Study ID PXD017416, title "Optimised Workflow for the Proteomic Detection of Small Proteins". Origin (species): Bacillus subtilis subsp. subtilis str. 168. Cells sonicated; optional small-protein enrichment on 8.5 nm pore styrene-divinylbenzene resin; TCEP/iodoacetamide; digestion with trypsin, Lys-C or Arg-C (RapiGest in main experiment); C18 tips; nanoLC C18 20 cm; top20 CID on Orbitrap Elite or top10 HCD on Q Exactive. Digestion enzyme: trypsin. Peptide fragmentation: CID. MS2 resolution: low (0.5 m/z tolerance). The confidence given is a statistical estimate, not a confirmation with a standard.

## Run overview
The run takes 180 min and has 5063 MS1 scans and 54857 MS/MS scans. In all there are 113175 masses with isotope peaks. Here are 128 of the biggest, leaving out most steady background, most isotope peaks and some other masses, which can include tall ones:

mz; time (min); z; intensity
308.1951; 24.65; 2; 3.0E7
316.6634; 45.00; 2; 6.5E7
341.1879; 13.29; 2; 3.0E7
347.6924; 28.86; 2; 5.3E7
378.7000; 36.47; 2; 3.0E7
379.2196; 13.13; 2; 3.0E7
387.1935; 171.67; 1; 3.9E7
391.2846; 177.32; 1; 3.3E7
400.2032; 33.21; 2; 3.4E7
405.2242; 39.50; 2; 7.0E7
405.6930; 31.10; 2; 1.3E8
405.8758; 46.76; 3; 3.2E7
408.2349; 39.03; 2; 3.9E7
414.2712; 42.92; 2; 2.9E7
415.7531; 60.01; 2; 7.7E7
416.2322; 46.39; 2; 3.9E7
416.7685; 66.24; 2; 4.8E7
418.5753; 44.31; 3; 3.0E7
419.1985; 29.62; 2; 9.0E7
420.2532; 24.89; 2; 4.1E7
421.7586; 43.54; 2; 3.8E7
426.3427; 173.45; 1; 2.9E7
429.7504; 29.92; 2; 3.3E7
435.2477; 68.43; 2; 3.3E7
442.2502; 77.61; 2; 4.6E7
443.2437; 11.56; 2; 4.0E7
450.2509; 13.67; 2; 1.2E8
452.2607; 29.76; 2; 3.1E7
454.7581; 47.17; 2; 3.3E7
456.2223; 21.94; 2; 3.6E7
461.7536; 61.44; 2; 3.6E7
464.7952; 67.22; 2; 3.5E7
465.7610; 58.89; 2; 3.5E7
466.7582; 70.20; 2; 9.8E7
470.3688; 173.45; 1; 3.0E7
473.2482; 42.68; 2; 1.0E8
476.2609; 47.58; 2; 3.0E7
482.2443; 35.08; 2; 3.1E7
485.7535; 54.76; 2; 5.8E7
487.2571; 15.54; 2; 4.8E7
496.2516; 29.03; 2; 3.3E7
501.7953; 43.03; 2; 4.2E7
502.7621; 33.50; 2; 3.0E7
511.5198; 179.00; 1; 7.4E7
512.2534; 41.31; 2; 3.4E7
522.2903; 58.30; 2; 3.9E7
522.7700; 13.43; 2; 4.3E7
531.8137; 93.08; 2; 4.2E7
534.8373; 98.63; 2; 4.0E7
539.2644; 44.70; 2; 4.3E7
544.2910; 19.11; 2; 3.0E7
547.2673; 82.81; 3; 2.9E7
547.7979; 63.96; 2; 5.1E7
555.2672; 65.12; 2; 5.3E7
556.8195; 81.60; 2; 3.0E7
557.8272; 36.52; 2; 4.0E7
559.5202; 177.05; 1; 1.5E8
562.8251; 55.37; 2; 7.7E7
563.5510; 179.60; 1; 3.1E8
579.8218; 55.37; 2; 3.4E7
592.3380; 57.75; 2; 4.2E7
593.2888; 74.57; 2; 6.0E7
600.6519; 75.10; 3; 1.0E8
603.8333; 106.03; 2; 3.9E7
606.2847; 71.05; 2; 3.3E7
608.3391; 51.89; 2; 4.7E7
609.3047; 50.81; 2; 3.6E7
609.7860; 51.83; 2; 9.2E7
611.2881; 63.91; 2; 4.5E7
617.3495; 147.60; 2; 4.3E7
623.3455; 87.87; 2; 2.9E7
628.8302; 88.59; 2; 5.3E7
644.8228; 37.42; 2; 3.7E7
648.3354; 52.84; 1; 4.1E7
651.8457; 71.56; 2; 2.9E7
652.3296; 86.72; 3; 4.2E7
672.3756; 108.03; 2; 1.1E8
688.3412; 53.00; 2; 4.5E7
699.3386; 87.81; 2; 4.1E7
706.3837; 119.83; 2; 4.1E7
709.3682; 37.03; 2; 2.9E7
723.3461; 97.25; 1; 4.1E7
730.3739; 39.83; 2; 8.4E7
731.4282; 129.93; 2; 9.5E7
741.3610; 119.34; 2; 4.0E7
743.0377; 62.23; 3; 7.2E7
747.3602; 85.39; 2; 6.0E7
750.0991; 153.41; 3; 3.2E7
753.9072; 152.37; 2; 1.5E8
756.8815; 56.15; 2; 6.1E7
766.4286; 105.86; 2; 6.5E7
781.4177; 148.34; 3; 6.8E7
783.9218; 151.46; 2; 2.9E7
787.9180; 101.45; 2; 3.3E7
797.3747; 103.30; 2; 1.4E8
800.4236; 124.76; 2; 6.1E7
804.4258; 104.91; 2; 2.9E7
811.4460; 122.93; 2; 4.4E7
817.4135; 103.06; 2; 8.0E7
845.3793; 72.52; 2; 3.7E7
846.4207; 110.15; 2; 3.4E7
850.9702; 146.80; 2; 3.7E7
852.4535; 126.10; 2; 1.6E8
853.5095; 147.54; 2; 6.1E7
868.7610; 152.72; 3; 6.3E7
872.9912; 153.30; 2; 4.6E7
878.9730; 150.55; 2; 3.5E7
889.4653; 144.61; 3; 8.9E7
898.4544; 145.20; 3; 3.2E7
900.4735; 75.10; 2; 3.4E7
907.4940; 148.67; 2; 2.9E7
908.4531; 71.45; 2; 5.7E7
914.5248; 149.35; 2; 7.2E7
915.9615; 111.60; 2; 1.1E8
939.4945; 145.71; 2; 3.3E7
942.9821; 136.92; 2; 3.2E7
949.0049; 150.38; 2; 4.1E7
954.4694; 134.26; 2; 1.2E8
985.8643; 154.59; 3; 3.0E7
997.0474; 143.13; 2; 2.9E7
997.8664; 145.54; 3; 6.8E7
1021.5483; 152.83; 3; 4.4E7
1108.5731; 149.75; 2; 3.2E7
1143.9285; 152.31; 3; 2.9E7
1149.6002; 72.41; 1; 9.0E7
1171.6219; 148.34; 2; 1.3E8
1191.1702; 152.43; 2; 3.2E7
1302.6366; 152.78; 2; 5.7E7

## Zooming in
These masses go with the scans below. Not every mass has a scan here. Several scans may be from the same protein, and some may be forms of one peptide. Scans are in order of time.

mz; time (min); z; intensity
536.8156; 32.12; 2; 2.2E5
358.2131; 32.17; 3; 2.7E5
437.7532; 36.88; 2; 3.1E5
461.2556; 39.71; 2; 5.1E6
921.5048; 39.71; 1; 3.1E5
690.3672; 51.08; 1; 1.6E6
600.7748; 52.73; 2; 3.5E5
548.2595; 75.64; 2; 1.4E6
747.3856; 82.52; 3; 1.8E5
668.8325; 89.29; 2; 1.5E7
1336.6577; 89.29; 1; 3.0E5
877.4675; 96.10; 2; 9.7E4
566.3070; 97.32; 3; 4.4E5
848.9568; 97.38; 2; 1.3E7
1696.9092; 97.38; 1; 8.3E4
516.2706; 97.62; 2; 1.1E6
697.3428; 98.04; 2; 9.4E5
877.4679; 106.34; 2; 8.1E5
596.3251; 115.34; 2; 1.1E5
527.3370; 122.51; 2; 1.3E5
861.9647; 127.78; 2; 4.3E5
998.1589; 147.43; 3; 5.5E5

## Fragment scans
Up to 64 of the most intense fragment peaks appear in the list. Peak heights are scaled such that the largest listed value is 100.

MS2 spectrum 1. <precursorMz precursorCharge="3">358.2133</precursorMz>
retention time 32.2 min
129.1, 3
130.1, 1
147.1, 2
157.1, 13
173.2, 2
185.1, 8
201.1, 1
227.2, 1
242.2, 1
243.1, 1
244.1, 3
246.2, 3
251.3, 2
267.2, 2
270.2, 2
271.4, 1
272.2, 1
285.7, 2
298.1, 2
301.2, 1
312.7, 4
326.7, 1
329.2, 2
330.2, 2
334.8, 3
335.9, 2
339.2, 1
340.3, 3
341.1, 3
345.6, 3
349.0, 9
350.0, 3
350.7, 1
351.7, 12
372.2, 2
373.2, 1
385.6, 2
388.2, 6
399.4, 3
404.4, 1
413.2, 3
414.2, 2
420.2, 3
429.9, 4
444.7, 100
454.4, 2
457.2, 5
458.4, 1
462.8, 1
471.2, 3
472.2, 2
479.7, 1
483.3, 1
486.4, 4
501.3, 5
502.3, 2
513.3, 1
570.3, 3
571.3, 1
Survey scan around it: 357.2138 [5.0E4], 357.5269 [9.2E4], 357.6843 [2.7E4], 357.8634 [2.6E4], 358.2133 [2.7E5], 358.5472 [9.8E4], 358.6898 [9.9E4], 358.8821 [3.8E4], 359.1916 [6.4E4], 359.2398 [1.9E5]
Peaks accounted for: y1+ +K = 147.1, y6++ = 388.2, y7++ +L = 444.7, y8++ +I = 501.3, b2+ +AI = 185.1, b7++ = 399.4, y1-H2O+ = 129.1, a2+ = 157.1
Call: AILLEEKEK
Estimated probability: 99%
Protein: Phosphoenolpyruvate-protein phosphotransferase (ptsI, P08838)

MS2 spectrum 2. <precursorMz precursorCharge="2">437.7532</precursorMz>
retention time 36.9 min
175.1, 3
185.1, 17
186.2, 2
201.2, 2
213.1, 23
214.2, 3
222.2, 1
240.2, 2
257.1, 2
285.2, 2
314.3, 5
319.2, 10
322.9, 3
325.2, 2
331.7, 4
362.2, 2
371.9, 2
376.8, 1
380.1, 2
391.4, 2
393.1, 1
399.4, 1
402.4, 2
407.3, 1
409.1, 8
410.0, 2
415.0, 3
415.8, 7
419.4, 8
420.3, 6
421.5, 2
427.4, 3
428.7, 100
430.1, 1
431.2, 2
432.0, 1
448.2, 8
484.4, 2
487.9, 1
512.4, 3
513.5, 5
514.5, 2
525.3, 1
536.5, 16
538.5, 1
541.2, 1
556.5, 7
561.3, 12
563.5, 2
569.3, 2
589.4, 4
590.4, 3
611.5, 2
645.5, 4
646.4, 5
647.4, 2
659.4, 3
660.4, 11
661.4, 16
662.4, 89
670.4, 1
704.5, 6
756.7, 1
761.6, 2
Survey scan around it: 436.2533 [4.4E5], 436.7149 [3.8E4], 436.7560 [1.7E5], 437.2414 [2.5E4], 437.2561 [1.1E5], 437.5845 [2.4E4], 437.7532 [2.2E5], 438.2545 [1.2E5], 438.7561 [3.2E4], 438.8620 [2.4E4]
Peaks accounted for: y1+ +R = 175.1, y3+ +GS = 319.2, y4+ +E = 448.2, y5+ +L = 561.3, y6+ +T = 662.4, y6++ = 331.7, b2+ +LV = 213.1, b3+ +T = 314.3, b4+ +L = 427.4, b5+ +E = 556.5, y4-NH3+ = 431.2, a2+ = 185.1, prec-H2O++ = 428.7
Call: LVTLEGSR
Estimated probability: 99%
Protein: Aminoglycoside 6-adenylyltransferase (aadK, P17585)

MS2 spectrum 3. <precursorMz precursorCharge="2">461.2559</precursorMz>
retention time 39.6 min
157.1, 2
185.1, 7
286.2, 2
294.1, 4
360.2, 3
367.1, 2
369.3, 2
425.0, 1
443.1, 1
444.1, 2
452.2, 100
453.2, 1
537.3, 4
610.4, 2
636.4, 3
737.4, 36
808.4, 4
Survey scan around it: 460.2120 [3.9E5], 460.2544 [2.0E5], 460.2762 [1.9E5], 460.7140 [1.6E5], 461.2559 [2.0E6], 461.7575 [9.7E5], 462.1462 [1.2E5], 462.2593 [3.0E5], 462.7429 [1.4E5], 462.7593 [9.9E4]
Peaks accounted for: y2+ +FK = 294.1, y4+ +NE = 537.3, y5+ +V = 636.4, y6+ +T = 737.4, y7+ +A = 808.4, b2+ +IA = 185.1, b3+ +T = 286.2, y6-H2O++ = 360.2, b4-H2O+ = 367.1, b6-H2O+ = 610.4, a2+ = 157.1, prec-H2O++ = 452.2
Call: IATVNEFK
Estimated probability: 99%
Protein: Phosphoenolpyruvate-protein phosphotransferase (ptsI, P08838)

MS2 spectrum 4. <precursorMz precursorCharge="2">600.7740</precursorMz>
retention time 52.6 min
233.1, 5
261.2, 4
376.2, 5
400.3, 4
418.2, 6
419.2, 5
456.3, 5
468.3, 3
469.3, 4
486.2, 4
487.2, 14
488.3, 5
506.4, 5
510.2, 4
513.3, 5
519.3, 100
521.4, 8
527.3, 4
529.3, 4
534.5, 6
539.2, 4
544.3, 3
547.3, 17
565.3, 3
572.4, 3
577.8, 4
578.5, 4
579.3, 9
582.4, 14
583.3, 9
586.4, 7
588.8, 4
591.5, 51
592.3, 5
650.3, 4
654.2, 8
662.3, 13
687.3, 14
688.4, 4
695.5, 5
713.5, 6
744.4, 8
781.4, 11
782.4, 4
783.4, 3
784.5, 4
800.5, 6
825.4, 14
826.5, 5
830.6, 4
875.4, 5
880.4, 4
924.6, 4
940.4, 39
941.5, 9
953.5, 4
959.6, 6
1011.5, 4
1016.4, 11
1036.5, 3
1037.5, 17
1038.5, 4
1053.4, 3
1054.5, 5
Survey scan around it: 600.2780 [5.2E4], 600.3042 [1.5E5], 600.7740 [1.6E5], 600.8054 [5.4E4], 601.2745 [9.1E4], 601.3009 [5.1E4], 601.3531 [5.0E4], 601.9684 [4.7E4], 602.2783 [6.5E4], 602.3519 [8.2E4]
Peaks accounted for: y4+ = 418.2, y5+ +E = 547.3, y6+ +D = 662.3, y7+ +Y = 825.4, y8+ +D = 940.4, y9+ +P = 1037.5, y9++ = 519.3, b2+ +YP = 261.2, b3+ +D = 376.2, b4+ +Y = 539.2, b5+ +D = 654.2, b8+ +EGI = 953.5, b9+ +T = 1054.5, y4-H2O+ = 400.3, y5-H2O+ = 529.3, b9-H2O+ = 1036.5, a2+ = 233.1, prec-H2O++ = 591.5, y7+ 13C = 826.5, y8+ 13C = 941.5, y9+ 13C = 1038.5
Call: YPDYDEGITK
Estimated probability: 99%
Protein: Aminoglycoside 6-adenylyltransferase (aadK, P17585)

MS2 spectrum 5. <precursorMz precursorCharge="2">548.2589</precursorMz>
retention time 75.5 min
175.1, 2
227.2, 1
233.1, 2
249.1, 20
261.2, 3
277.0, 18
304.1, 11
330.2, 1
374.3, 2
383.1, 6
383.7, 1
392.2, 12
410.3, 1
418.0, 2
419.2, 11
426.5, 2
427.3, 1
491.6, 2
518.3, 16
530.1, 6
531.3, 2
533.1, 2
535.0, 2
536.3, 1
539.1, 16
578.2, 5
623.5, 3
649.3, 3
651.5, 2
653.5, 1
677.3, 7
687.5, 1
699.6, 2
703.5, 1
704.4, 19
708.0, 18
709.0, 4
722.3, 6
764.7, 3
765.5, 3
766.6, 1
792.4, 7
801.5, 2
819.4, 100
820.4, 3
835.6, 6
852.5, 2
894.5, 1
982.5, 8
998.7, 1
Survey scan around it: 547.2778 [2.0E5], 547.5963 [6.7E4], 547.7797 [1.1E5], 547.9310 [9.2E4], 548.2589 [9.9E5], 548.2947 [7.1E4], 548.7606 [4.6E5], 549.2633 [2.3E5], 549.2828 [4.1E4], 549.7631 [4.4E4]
Peaks accounted for: y1+ +R = 175.1, y2+ +E = 304.1, y3+ +D = 419.2, y4+ +V = 518.3, y5+ +W = 704.4, y6+ +D = 819.4, y7+ +Y = 982.5, b2+ +IY = 277.0, b3+ +D = 392.2, b4+ +W = 578.2, b5+ +V = 677.3, b6+ +D = 792.4, a2+ = 249.1, a5+ = 649.3, prec-H2O++ = 539.1, y6+ 13C = 820.4
Call: IYDWVDER
Estimated probability: 99%
Protein: Menaquinol:cytochrome c reductase cytochrome b subunit (qcrB, P46912)

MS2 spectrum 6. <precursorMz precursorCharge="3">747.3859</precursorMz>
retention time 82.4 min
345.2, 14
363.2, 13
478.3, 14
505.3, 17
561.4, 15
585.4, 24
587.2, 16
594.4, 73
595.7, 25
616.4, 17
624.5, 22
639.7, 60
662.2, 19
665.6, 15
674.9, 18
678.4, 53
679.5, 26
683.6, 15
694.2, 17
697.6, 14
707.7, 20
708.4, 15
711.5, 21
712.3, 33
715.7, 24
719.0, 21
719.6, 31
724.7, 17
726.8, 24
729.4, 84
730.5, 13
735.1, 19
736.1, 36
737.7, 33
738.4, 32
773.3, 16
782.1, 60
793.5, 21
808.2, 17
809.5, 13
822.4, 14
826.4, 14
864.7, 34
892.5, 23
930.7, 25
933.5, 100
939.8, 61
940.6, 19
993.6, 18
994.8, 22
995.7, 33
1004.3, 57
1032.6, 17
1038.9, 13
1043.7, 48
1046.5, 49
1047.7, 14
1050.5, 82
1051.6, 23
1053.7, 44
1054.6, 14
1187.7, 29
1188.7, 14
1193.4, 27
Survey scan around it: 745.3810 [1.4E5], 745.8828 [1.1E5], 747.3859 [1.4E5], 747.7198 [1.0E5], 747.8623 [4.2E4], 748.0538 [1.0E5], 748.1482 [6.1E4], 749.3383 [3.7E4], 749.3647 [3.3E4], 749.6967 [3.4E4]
Peaks accounted for: y3+ +ESK = 363.2, y4+ +D = 478.3, y6+ +SI = 678.4, y7+ +D = 793.5, y8+ +V = 892.5, y9+ +T = 993.6, y10+ +G = 1050.5, y11+ +H = 1187.7, y11++ = 594.4, y17++ = 864.7, y21++ = 1043.7, b8+ = 826.4, b11+ +GGL = 1053.7, b13++ +HG = 624.5, b14++ +T = 674.9, b15++ +V = 724.7, b16++ +D = 782.1, b19++ +SID = 939.8, b20++ +E = 1004.3, y10-H2O+ = 1032.6, b15-H2O++ = 715.7, b19-H2O++ = 930.7, y10+ 13C = 1051.6, b11+ 13C = 1054.6, y11+ 13C = 1188.7
Call: (+26)-KGDSVVTIGGLHGTVDSIDESK
Estimated probability: 85%
Protein: Sec translocon accessory complex subunit YrbF (yrbF, O32052)

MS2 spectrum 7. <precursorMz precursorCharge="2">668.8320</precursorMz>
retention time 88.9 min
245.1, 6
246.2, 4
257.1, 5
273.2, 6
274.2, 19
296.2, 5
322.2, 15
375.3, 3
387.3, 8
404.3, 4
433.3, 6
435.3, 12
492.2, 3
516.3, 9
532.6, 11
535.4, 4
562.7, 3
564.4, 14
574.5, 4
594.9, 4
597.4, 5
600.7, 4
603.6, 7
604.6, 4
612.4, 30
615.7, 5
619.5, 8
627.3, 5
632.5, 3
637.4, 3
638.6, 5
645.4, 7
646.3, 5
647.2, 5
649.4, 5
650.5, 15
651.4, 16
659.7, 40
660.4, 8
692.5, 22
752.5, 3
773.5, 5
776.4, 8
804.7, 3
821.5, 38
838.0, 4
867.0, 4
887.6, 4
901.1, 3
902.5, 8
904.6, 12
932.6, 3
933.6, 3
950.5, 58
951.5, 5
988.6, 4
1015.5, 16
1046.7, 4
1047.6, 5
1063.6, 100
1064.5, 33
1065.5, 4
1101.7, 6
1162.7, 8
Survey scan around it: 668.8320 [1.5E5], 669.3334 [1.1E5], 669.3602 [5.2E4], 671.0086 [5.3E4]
Peaks accounted for: y2+ +FR = 322.2, y3+ +I = 435.3, y4+ +E = 564.4, y5+ +Q = 692.5, y6+ +E = 821.5, y7+ +E = 950.5, y8+ +L = 1063.6, y8++ = 532.6, y9++ +C(cam) = 612.4, b2+ +LC(cam) = 274.2, b3+ +L = 387.3, b4+ +E = 516.3, b5+ +E = 645.4, b6+ +Q = 773.5, b7+ +E = 902.5, b8+ +I = 1015.5, b9+ +F = 1162.7, y7-H2O+ = 932.6, y8-NH3+ = 1046.7, b5-H2O+ = 627.3, prec-H2O++ = 659.7, y7+ 13C = 951.5, y8+ 13C = 1064.5
Call: LC(cam)LEEQEIFR
Estimated probability: 99%
Protein: Phosphoenolpyruvate-protein phosphotransferase (ptsI, P08838)

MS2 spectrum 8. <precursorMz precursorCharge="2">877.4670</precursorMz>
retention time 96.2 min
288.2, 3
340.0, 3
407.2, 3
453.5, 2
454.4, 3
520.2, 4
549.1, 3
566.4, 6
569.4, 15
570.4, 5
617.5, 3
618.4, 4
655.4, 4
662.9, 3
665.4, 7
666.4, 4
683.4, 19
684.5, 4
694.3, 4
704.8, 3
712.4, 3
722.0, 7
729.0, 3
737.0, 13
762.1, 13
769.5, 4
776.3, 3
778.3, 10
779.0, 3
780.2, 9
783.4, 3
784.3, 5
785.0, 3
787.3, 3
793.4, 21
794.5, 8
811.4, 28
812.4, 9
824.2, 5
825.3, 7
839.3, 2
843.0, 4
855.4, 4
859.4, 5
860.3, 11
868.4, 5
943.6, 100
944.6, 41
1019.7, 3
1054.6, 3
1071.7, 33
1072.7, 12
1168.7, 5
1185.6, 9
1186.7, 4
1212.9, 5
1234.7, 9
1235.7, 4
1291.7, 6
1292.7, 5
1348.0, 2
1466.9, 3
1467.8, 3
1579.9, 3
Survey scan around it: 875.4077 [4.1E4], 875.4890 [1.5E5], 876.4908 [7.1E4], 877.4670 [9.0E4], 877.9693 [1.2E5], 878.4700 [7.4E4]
Peaks accounted for: y2+ +LR = 288.2, y5+ +PAI = 569.4, y8+ +PYN = 943.6, y9+ +Q = 1071.7, y10+ +Y = 1234.7, b3+ +(cam)-VSY = 407.2, b4+ +L = 520.2, b6+ +YQ = 811.4, b9+ +PYN = 1185.6, b12+ +PAI = 1466.9, y4-H2O+ = 454.4, b6-H2O+ = 793.4, b9-NH3+ = 1168.7, a5+ = 655.4, a6+ = 783.4, b5+ or y6+ = 683.4, prec-H2O++ = 868.4, y5+ 13C = 570.4, b6-H2O+ 13C = 794.5, b6+ 13C = 812.4, y8+ 13C = 944.6, y9+ 13C = 1072.7, b9+ 13C = 1186.7, y10+ 13C = 1235.7, b12+ 13C = 1467.8
Call: (cam)-VSYLYQPYNPAILR
Estimated probability: 55%
Protein: Phosphoenolpyruvate-protein phosphotransferase (ptsI, P08838), if the peptide is right

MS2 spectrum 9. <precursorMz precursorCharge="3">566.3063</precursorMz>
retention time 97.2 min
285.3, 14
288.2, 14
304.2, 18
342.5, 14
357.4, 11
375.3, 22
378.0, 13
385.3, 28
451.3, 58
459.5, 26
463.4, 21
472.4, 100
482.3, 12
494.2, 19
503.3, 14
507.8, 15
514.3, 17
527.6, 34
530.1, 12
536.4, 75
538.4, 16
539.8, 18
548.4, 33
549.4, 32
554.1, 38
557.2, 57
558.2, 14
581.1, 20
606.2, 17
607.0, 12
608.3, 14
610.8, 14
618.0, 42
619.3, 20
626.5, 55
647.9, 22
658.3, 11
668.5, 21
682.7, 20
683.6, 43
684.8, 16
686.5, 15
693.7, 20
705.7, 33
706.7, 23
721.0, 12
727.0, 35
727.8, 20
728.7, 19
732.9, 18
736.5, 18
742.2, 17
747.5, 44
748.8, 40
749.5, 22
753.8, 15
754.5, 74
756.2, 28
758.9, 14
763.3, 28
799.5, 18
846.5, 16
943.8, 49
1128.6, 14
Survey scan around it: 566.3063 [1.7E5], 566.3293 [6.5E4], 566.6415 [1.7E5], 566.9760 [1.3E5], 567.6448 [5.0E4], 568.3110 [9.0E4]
Peaks accounted for: y2+ +LR = 288.2, y4+ +AI = 472.4, y5++ +P = 285.3, y6+ +N = 683.6, y6++ = 342.5, y7+ +Y = 846.5, y8+ +P = 943.8, y9++ +Q = 536.4, y10++ +Y = 618.0, y12++ +YL = 756.2, y13++ +S = 799.5, b4+ = 463.4, b5+ +Y = 626.5, b6+ +Q = 754.5, b8++ +PY = 507.8, b9+ +N = 1128.6, b12++ +PAI = 705.7, b6-H2O+ = 736.5
Call: VSYLYQPYNPAILR
Estimated probability: 99%
Protein: Phosphoenolpyruvate-protein phosphotransferase (ptsI, P08838)

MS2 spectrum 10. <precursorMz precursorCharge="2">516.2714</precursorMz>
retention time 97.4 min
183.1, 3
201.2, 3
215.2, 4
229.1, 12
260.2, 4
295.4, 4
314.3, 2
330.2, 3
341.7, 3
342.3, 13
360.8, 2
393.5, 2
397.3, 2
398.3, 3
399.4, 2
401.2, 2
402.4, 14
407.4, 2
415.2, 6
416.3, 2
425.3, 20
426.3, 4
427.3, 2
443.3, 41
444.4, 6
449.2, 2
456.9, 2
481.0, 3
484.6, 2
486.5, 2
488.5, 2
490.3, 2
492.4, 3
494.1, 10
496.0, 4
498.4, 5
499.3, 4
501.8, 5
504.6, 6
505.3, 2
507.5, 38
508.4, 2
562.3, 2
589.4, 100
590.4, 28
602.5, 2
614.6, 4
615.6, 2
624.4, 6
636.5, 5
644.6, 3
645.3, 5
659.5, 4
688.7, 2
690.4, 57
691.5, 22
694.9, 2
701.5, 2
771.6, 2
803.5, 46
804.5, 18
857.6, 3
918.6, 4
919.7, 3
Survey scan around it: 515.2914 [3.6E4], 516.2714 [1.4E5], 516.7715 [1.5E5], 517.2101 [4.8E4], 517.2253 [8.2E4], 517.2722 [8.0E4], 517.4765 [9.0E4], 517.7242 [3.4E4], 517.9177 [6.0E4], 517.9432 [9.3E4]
Peaks accounted for: y3+ +MWR = 492.4, y4+ +P = 589.4, y4++ = 295.4, y5+ +T = 690.4, y6+ +I = 803.5, y6++ = 402.4, y7+ +D = 918.6, b2+ +LD = 229.1, b3+ +I = 342.3, b4+ +T = 443.3, b7+ +PMW = 857.6, b4-H2O+ = 425.3, a2+ = 201.2, a3+ = 314.3, prec-H2O++ = 507.5, b4-H2O+ 13C = 426.3, b4+ 13C = 444.4, y4+ 13C = 590.4, y5+ 13C = 691.5, y6+ 13C = 804.5
Call: LDITPMWR
Estimated probability: 99%
Protein: Menaquinol:cytochrome c reductase cytochrome b subunit (qcrB, P46912)

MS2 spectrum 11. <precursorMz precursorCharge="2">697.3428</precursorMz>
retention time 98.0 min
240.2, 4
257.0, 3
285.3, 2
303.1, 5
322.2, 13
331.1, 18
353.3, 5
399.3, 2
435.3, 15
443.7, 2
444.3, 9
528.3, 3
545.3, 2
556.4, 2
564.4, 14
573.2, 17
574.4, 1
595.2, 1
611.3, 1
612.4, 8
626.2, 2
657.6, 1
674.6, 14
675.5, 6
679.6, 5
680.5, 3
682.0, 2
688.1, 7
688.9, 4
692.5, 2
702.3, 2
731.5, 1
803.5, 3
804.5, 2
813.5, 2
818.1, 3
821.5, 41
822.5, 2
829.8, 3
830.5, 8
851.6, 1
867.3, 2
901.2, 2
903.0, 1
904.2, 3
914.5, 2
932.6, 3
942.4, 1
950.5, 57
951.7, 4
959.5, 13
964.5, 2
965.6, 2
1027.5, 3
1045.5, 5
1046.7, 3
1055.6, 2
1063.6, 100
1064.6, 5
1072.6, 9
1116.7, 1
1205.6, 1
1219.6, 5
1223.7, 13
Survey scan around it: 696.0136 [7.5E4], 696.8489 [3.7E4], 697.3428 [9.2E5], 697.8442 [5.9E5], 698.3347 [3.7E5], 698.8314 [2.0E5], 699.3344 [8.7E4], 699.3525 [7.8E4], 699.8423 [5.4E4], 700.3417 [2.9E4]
Against scan 7, the neutral mass is about 57.02 Da heavier. Shared peaks include that scan's y2+, y3+, y4+, y5+, y6+, y7+, y8+ and y9++. Shifted by that mass: scan 7's b2+ to 331.1, b3+ to 444.3, b4+ to 573.2, b5+ to 702.3, b6+ to 830.5.
Peaks accounted for: y2+ +FR = 322.2, y3+ +I = 435.3, y4+ +E = 564.4, y5+ +Q = 692.5, y6+ +E = 821.5, y7+ +E = 950.5, y8+ +L = 1063.6, y9+ +C(cam) = 1223.7, y9++ = 612.4, b2+ +(cam)-LC(cam) = 331.1, b3+ +L = 444.3, b4+ +E = 573.2, b5+ +E = 702.3, b6+ +Q = 830.5, b7+ +E = 959.5, b8+ +I = 1072.6, b9+ +F = 1219.6, y6-H2O+ = 803.5, y7-H2O+ = 932.6, y8-H2O+ = 1045.5, b8-NH3+ = 1055.6, a2+ = 303.1, b4+ 13C = 574.4, y6+ 13C = 822.5, y7+ 13C = 951.7, y8+ 13C = 1064.6
Call: (cam)-LC(cam)LEEQEIFR
Estimated probability: 85%
Protein: Phosphoenolpyruvate-protein phosphotransferase (ptsI, P08838)

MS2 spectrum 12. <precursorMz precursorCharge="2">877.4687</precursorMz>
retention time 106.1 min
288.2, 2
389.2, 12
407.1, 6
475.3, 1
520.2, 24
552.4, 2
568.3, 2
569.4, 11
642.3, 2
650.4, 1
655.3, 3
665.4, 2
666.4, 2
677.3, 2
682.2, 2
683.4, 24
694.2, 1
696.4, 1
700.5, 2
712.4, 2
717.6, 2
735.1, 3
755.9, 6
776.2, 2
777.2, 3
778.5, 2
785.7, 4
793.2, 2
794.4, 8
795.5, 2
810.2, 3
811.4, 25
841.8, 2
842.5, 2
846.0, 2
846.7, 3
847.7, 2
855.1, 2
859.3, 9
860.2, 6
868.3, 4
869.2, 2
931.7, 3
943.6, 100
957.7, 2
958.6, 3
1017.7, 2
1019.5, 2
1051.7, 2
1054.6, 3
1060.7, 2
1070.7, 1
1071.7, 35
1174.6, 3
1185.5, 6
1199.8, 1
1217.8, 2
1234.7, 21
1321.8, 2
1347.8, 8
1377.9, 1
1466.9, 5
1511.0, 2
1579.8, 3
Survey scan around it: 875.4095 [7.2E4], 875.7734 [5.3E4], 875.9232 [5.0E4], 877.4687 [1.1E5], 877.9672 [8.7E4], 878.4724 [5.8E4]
Against scan 9, this peptide measures about 57.03 Da heavier. Shared peaks include that scan's y8+ and y12++. Moved by the same mass: that scan's b4+ to 520.2, b6+ to 811.4, b9+ to 1185.5.
Peaks accounted for: y5+ = 569.4, y8+ +PYN = 943.6, y9+ +Q = 1071.7, y10+ +Y = 1234.7, y11+ +L = 1347.8, y12++ +Y = 755.9, b3+ +(cam)-VSY = 407.1, b4+ +L = 520.2, b6+ +YQ = 811.4, b9+ +PYN = 1185.5, b12+ +PAI = 1466.9, b3-H2O+ = 389.2, b6-NH3+ = 794.4, a5+ = 655.3, b5+ or y6+ = 683.4, b6-NH3+ 13C = 795.5
Call: (cam)-VSYLYQPYNPAILR
Estimated probability: 70%
Protein: Phosphoenolpyruvate-protein phosphotransferase (ptsI, P08838), if the peptide is right

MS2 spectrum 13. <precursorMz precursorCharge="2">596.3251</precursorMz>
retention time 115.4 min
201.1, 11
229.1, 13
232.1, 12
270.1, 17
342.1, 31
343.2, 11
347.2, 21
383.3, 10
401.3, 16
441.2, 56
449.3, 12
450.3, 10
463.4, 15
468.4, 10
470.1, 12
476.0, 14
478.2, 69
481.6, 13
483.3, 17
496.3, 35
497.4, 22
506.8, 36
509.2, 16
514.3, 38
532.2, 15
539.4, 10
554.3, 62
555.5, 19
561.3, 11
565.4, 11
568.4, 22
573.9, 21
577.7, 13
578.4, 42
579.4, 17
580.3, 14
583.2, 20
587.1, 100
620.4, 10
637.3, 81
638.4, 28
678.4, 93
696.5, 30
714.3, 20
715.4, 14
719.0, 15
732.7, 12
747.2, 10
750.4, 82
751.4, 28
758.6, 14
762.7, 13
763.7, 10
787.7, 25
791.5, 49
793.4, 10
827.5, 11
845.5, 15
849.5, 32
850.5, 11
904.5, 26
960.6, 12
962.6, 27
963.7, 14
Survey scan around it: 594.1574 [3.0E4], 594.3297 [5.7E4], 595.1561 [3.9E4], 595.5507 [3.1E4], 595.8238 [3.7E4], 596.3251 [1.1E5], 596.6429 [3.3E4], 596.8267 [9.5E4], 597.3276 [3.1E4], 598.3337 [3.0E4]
Peaks accounted for: y2+ +GR = 232.1, y3+ +D = 347.2, y4+ +M = 478.2, y6+ +SL = 678.4, y7+ +L = 791.5, y8+ +L = 904.5, b4+ = 401.3, b5+ +L = 514.3, b8+ +SLM = 845.5, b9+ +D = 960.6, b3-H2O+ = 270.1, b4-H2O+ = 383.3, b5-H2O+ = 496.3, b7-H2O+ = 696.5, b8-H2O+ = 827.5, prec-H2O++ = 587.1
Call: SSILLSLMDGR
Estimated probability: 99%
Protein: Uncharacterized HTH-type transcriptional regulator YdfF (ydfF, P96683)

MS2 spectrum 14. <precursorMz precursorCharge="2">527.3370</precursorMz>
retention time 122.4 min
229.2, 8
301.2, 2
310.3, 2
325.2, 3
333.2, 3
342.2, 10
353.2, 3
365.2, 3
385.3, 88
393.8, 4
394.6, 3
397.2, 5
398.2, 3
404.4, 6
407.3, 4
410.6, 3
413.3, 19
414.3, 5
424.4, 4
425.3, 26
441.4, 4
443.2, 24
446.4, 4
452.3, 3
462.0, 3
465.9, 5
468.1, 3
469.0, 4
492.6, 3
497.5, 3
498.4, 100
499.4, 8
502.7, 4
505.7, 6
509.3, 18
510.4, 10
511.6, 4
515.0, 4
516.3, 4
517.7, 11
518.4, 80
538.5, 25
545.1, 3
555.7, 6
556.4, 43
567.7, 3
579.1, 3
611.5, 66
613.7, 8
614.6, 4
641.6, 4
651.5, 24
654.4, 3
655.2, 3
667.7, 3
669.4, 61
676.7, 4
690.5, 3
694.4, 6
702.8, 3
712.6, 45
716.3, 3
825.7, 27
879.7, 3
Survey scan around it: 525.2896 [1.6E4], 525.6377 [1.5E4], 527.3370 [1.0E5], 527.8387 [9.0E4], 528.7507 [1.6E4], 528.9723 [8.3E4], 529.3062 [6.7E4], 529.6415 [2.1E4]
Peaks accounted for: y3+ +PIR = 385.3, y4+ +I = 498.4, y5+ +L = 611.5, y6+ +T = 712.6, y7+ +L = 825.7, y7++ = 413.3, b2+ +LD = 229.2, b3+ +L = 342.2, b4+ +T = 443.2, b5+ +L = 556.4, b6+ +I = 669.4, b8+ +PI = 879.7, b4-H2O+ = 425.3, b5-H2O+ = 538.5, b6-H2O+ = 651.5, prec-H2O++ = 518.4, y4+ 13C = 499.4
Call: LDLTLIPIR
Estimated probability: 99%
Protein: Aminoglycoside 6-adenylyltransferase (aadK, P17585)

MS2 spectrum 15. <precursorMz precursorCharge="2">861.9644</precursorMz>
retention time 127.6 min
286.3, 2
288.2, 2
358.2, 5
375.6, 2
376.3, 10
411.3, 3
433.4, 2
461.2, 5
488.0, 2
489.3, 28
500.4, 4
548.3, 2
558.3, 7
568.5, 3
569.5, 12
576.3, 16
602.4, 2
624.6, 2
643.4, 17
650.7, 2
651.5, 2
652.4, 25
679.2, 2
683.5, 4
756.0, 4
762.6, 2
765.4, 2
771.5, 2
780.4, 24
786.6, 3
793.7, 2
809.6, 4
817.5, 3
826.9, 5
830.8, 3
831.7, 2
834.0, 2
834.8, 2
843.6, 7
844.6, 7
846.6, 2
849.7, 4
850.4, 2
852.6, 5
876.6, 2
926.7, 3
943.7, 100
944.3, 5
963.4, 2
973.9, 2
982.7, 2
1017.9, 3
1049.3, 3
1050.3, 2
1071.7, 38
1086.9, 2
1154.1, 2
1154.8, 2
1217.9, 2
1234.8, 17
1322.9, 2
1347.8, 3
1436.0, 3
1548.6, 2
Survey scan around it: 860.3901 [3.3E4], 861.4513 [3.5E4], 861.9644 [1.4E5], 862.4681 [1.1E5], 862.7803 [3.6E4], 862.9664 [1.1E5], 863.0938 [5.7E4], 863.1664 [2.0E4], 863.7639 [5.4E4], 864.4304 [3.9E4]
Relative to scan 9, this peptide measures about 26.02 Da heavier. The peaks in common include that scan's y2+, y6+, y7+, y8+ and y12++. Shifted by that mass: that scan's b4+ to 489.3, b5+ to 652.4, b6+ to 780.4, b9+ to 1154.8.
Peaks accounted for: y2+ +LR = 288.2, y5+ +PAI = 569.5, y6+ +N = 683.5, y7+ +Y = 846.6, y8+ +P = 943.7, y9+ +Q = 1071.7, y10+ +Y = 1234.8, y11+ +L = 1347.8, y12++ +Y = 756.0, b3+ +(+26)-VSY = 376.3, b4+ +L = 489.3, b5+ +Y = 652.4, b6+ +Q = 780.4, b9+ +PYN = 1154.8, b12+ +PAI = 1436.0, y8-NH3+ = 926.7, y10-NH3+ = 1217.9, b3-H2O+ = 358.2
Call: (+26)-VSYLYQPYNPAILR
Estimated probability: 90%
Protein: Phosphoenolpyruvate-protein phosphotransferase (ptsI, P08838)

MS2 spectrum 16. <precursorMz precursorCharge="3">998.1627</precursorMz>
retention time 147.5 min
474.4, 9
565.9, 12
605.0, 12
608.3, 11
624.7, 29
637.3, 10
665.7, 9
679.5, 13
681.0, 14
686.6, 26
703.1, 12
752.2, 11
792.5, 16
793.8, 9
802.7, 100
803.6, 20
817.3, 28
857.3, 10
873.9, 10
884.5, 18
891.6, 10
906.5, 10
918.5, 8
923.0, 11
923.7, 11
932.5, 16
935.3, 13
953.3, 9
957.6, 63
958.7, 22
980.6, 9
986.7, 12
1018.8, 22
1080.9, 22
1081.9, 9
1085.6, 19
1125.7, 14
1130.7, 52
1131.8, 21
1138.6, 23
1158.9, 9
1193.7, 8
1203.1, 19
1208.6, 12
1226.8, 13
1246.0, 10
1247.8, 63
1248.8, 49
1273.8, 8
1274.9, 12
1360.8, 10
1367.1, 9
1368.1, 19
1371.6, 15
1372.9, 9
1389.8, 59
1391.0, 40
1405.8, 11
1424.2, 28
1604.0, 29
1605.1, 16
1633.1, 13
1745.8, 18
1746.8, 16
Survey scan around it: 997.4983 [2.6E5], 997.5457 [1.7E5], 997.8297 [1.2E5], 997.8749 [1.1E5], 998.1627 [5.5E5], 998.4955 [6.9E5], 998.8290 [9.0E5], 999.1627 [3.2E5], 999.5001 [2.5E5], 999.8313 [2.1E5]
Peaks accounted for: y5+ = 608.3, y6+ +A = 679.5, y7+ +I = 792.5, y8+ +V = 891.6, y12+ = 1247.8, y12++ = 624.7, y13+ +I = 1360.8, y13++ = 681.0, b9+ = 857.3, b10+ +E = 986.7, b11+ +V = 1085.6, b13+ +GM = 1273.8, b14++ +M = 703.1, b16++ +VE = 817.3, b17+ +I = 1745.8, b17++ = 873.9, y12+ 13C = 1248.8, b17+ 13C = 1746.8
Call: AGQAVSDDIEVGMMVEIPSTAVIADQFAK
Estimated probability: 90%
Runners-up: HPLEGYLFPATYPFNDPDTSLEDIIK [5%]
The evidence is split between these peptides.
Protein: Phosphoenolpyruvate-protein phosphotransferase (ptsI, P08838)

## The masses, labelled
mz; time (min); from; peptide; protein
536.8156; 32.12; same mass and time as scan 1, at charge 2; AILLEEKEK; ptsI
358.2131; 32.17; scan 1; AILLEEKEK; ptsI
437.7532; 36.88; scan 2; LVTLEGSR; aadK
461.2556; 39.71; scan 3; IATVNEFK; ptsI
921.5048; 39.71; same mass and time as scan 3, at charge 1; IATVNEFK; ptsI
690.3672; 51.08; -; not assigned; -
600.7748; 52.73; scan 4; YPDYDEGITK; aadK
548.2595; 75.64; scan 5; IYDWVDER; qcrB
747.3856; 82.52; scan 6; (+26)-KGDSVVTIGGLHGTVDSIDESK; yrbF
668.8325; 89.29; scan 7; LC(cam)LEEQEIFR; ptsI
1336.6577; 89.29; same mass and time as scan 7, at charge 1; LC(cam)LEEQEIFR; ptsI
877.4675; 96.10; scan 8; (cam)-VSYLYQPYNPAILR (uncertain); ptsI, if the peptide is right
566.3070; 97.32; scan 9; VSYLYQPYNPAILR; ptsI
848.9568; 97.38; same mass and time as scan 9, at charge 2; VSYLYQPYNPAILR; ptsI
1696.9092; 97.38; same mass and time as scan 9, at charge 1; VSYLYQPYNPAILR; ptsI
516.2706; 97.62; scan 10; LDITPMWR; qcrB
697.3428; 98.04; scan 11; (cam)-LC(cam)LEEQEIFR; ptsI
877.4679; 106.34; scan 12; (cam)-VSYLYQPYNPAILR (uncertain); ptsI, if the peptide is right
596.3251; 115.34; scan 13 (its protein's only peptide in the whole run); SSILLSLMDGR; ydfF (rests on one peptide)
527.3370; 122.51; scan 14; LDLTLIPIR; aadK
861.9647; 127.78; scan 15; (+26)-VSYLYQPYNPAILR; ptsI
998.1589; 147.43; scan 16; AGQAVSDDIEVGMMVEIPSTAVIADQFAK; ptsI

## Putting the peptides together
- Scans 1, 3, 7, 9, 11, 15 and 16: 5 peptides of Phosphoenolpyruvate-protein phosphotransferase (ptsI, P08838). These scans cover residues 362-371, 393-400, 404-412, 416-444 and 470-483 of its 570 residues. Scans 8 and 12 may belong here too.
- Scans 2, 4 and 14: 3 peptides of Aminoglycoside 6-adenylyltransferase (aadK, P17585). These scans cover residues 23-30, 100-108 and 265-274 of its 284 residues.
- Scans 5 and 10: 2 peptides of Menaquinol:cytochrome c reductase cytochrome b subunit (qcrB, P46912). These scans cover residues 5-20 of its 224 residues.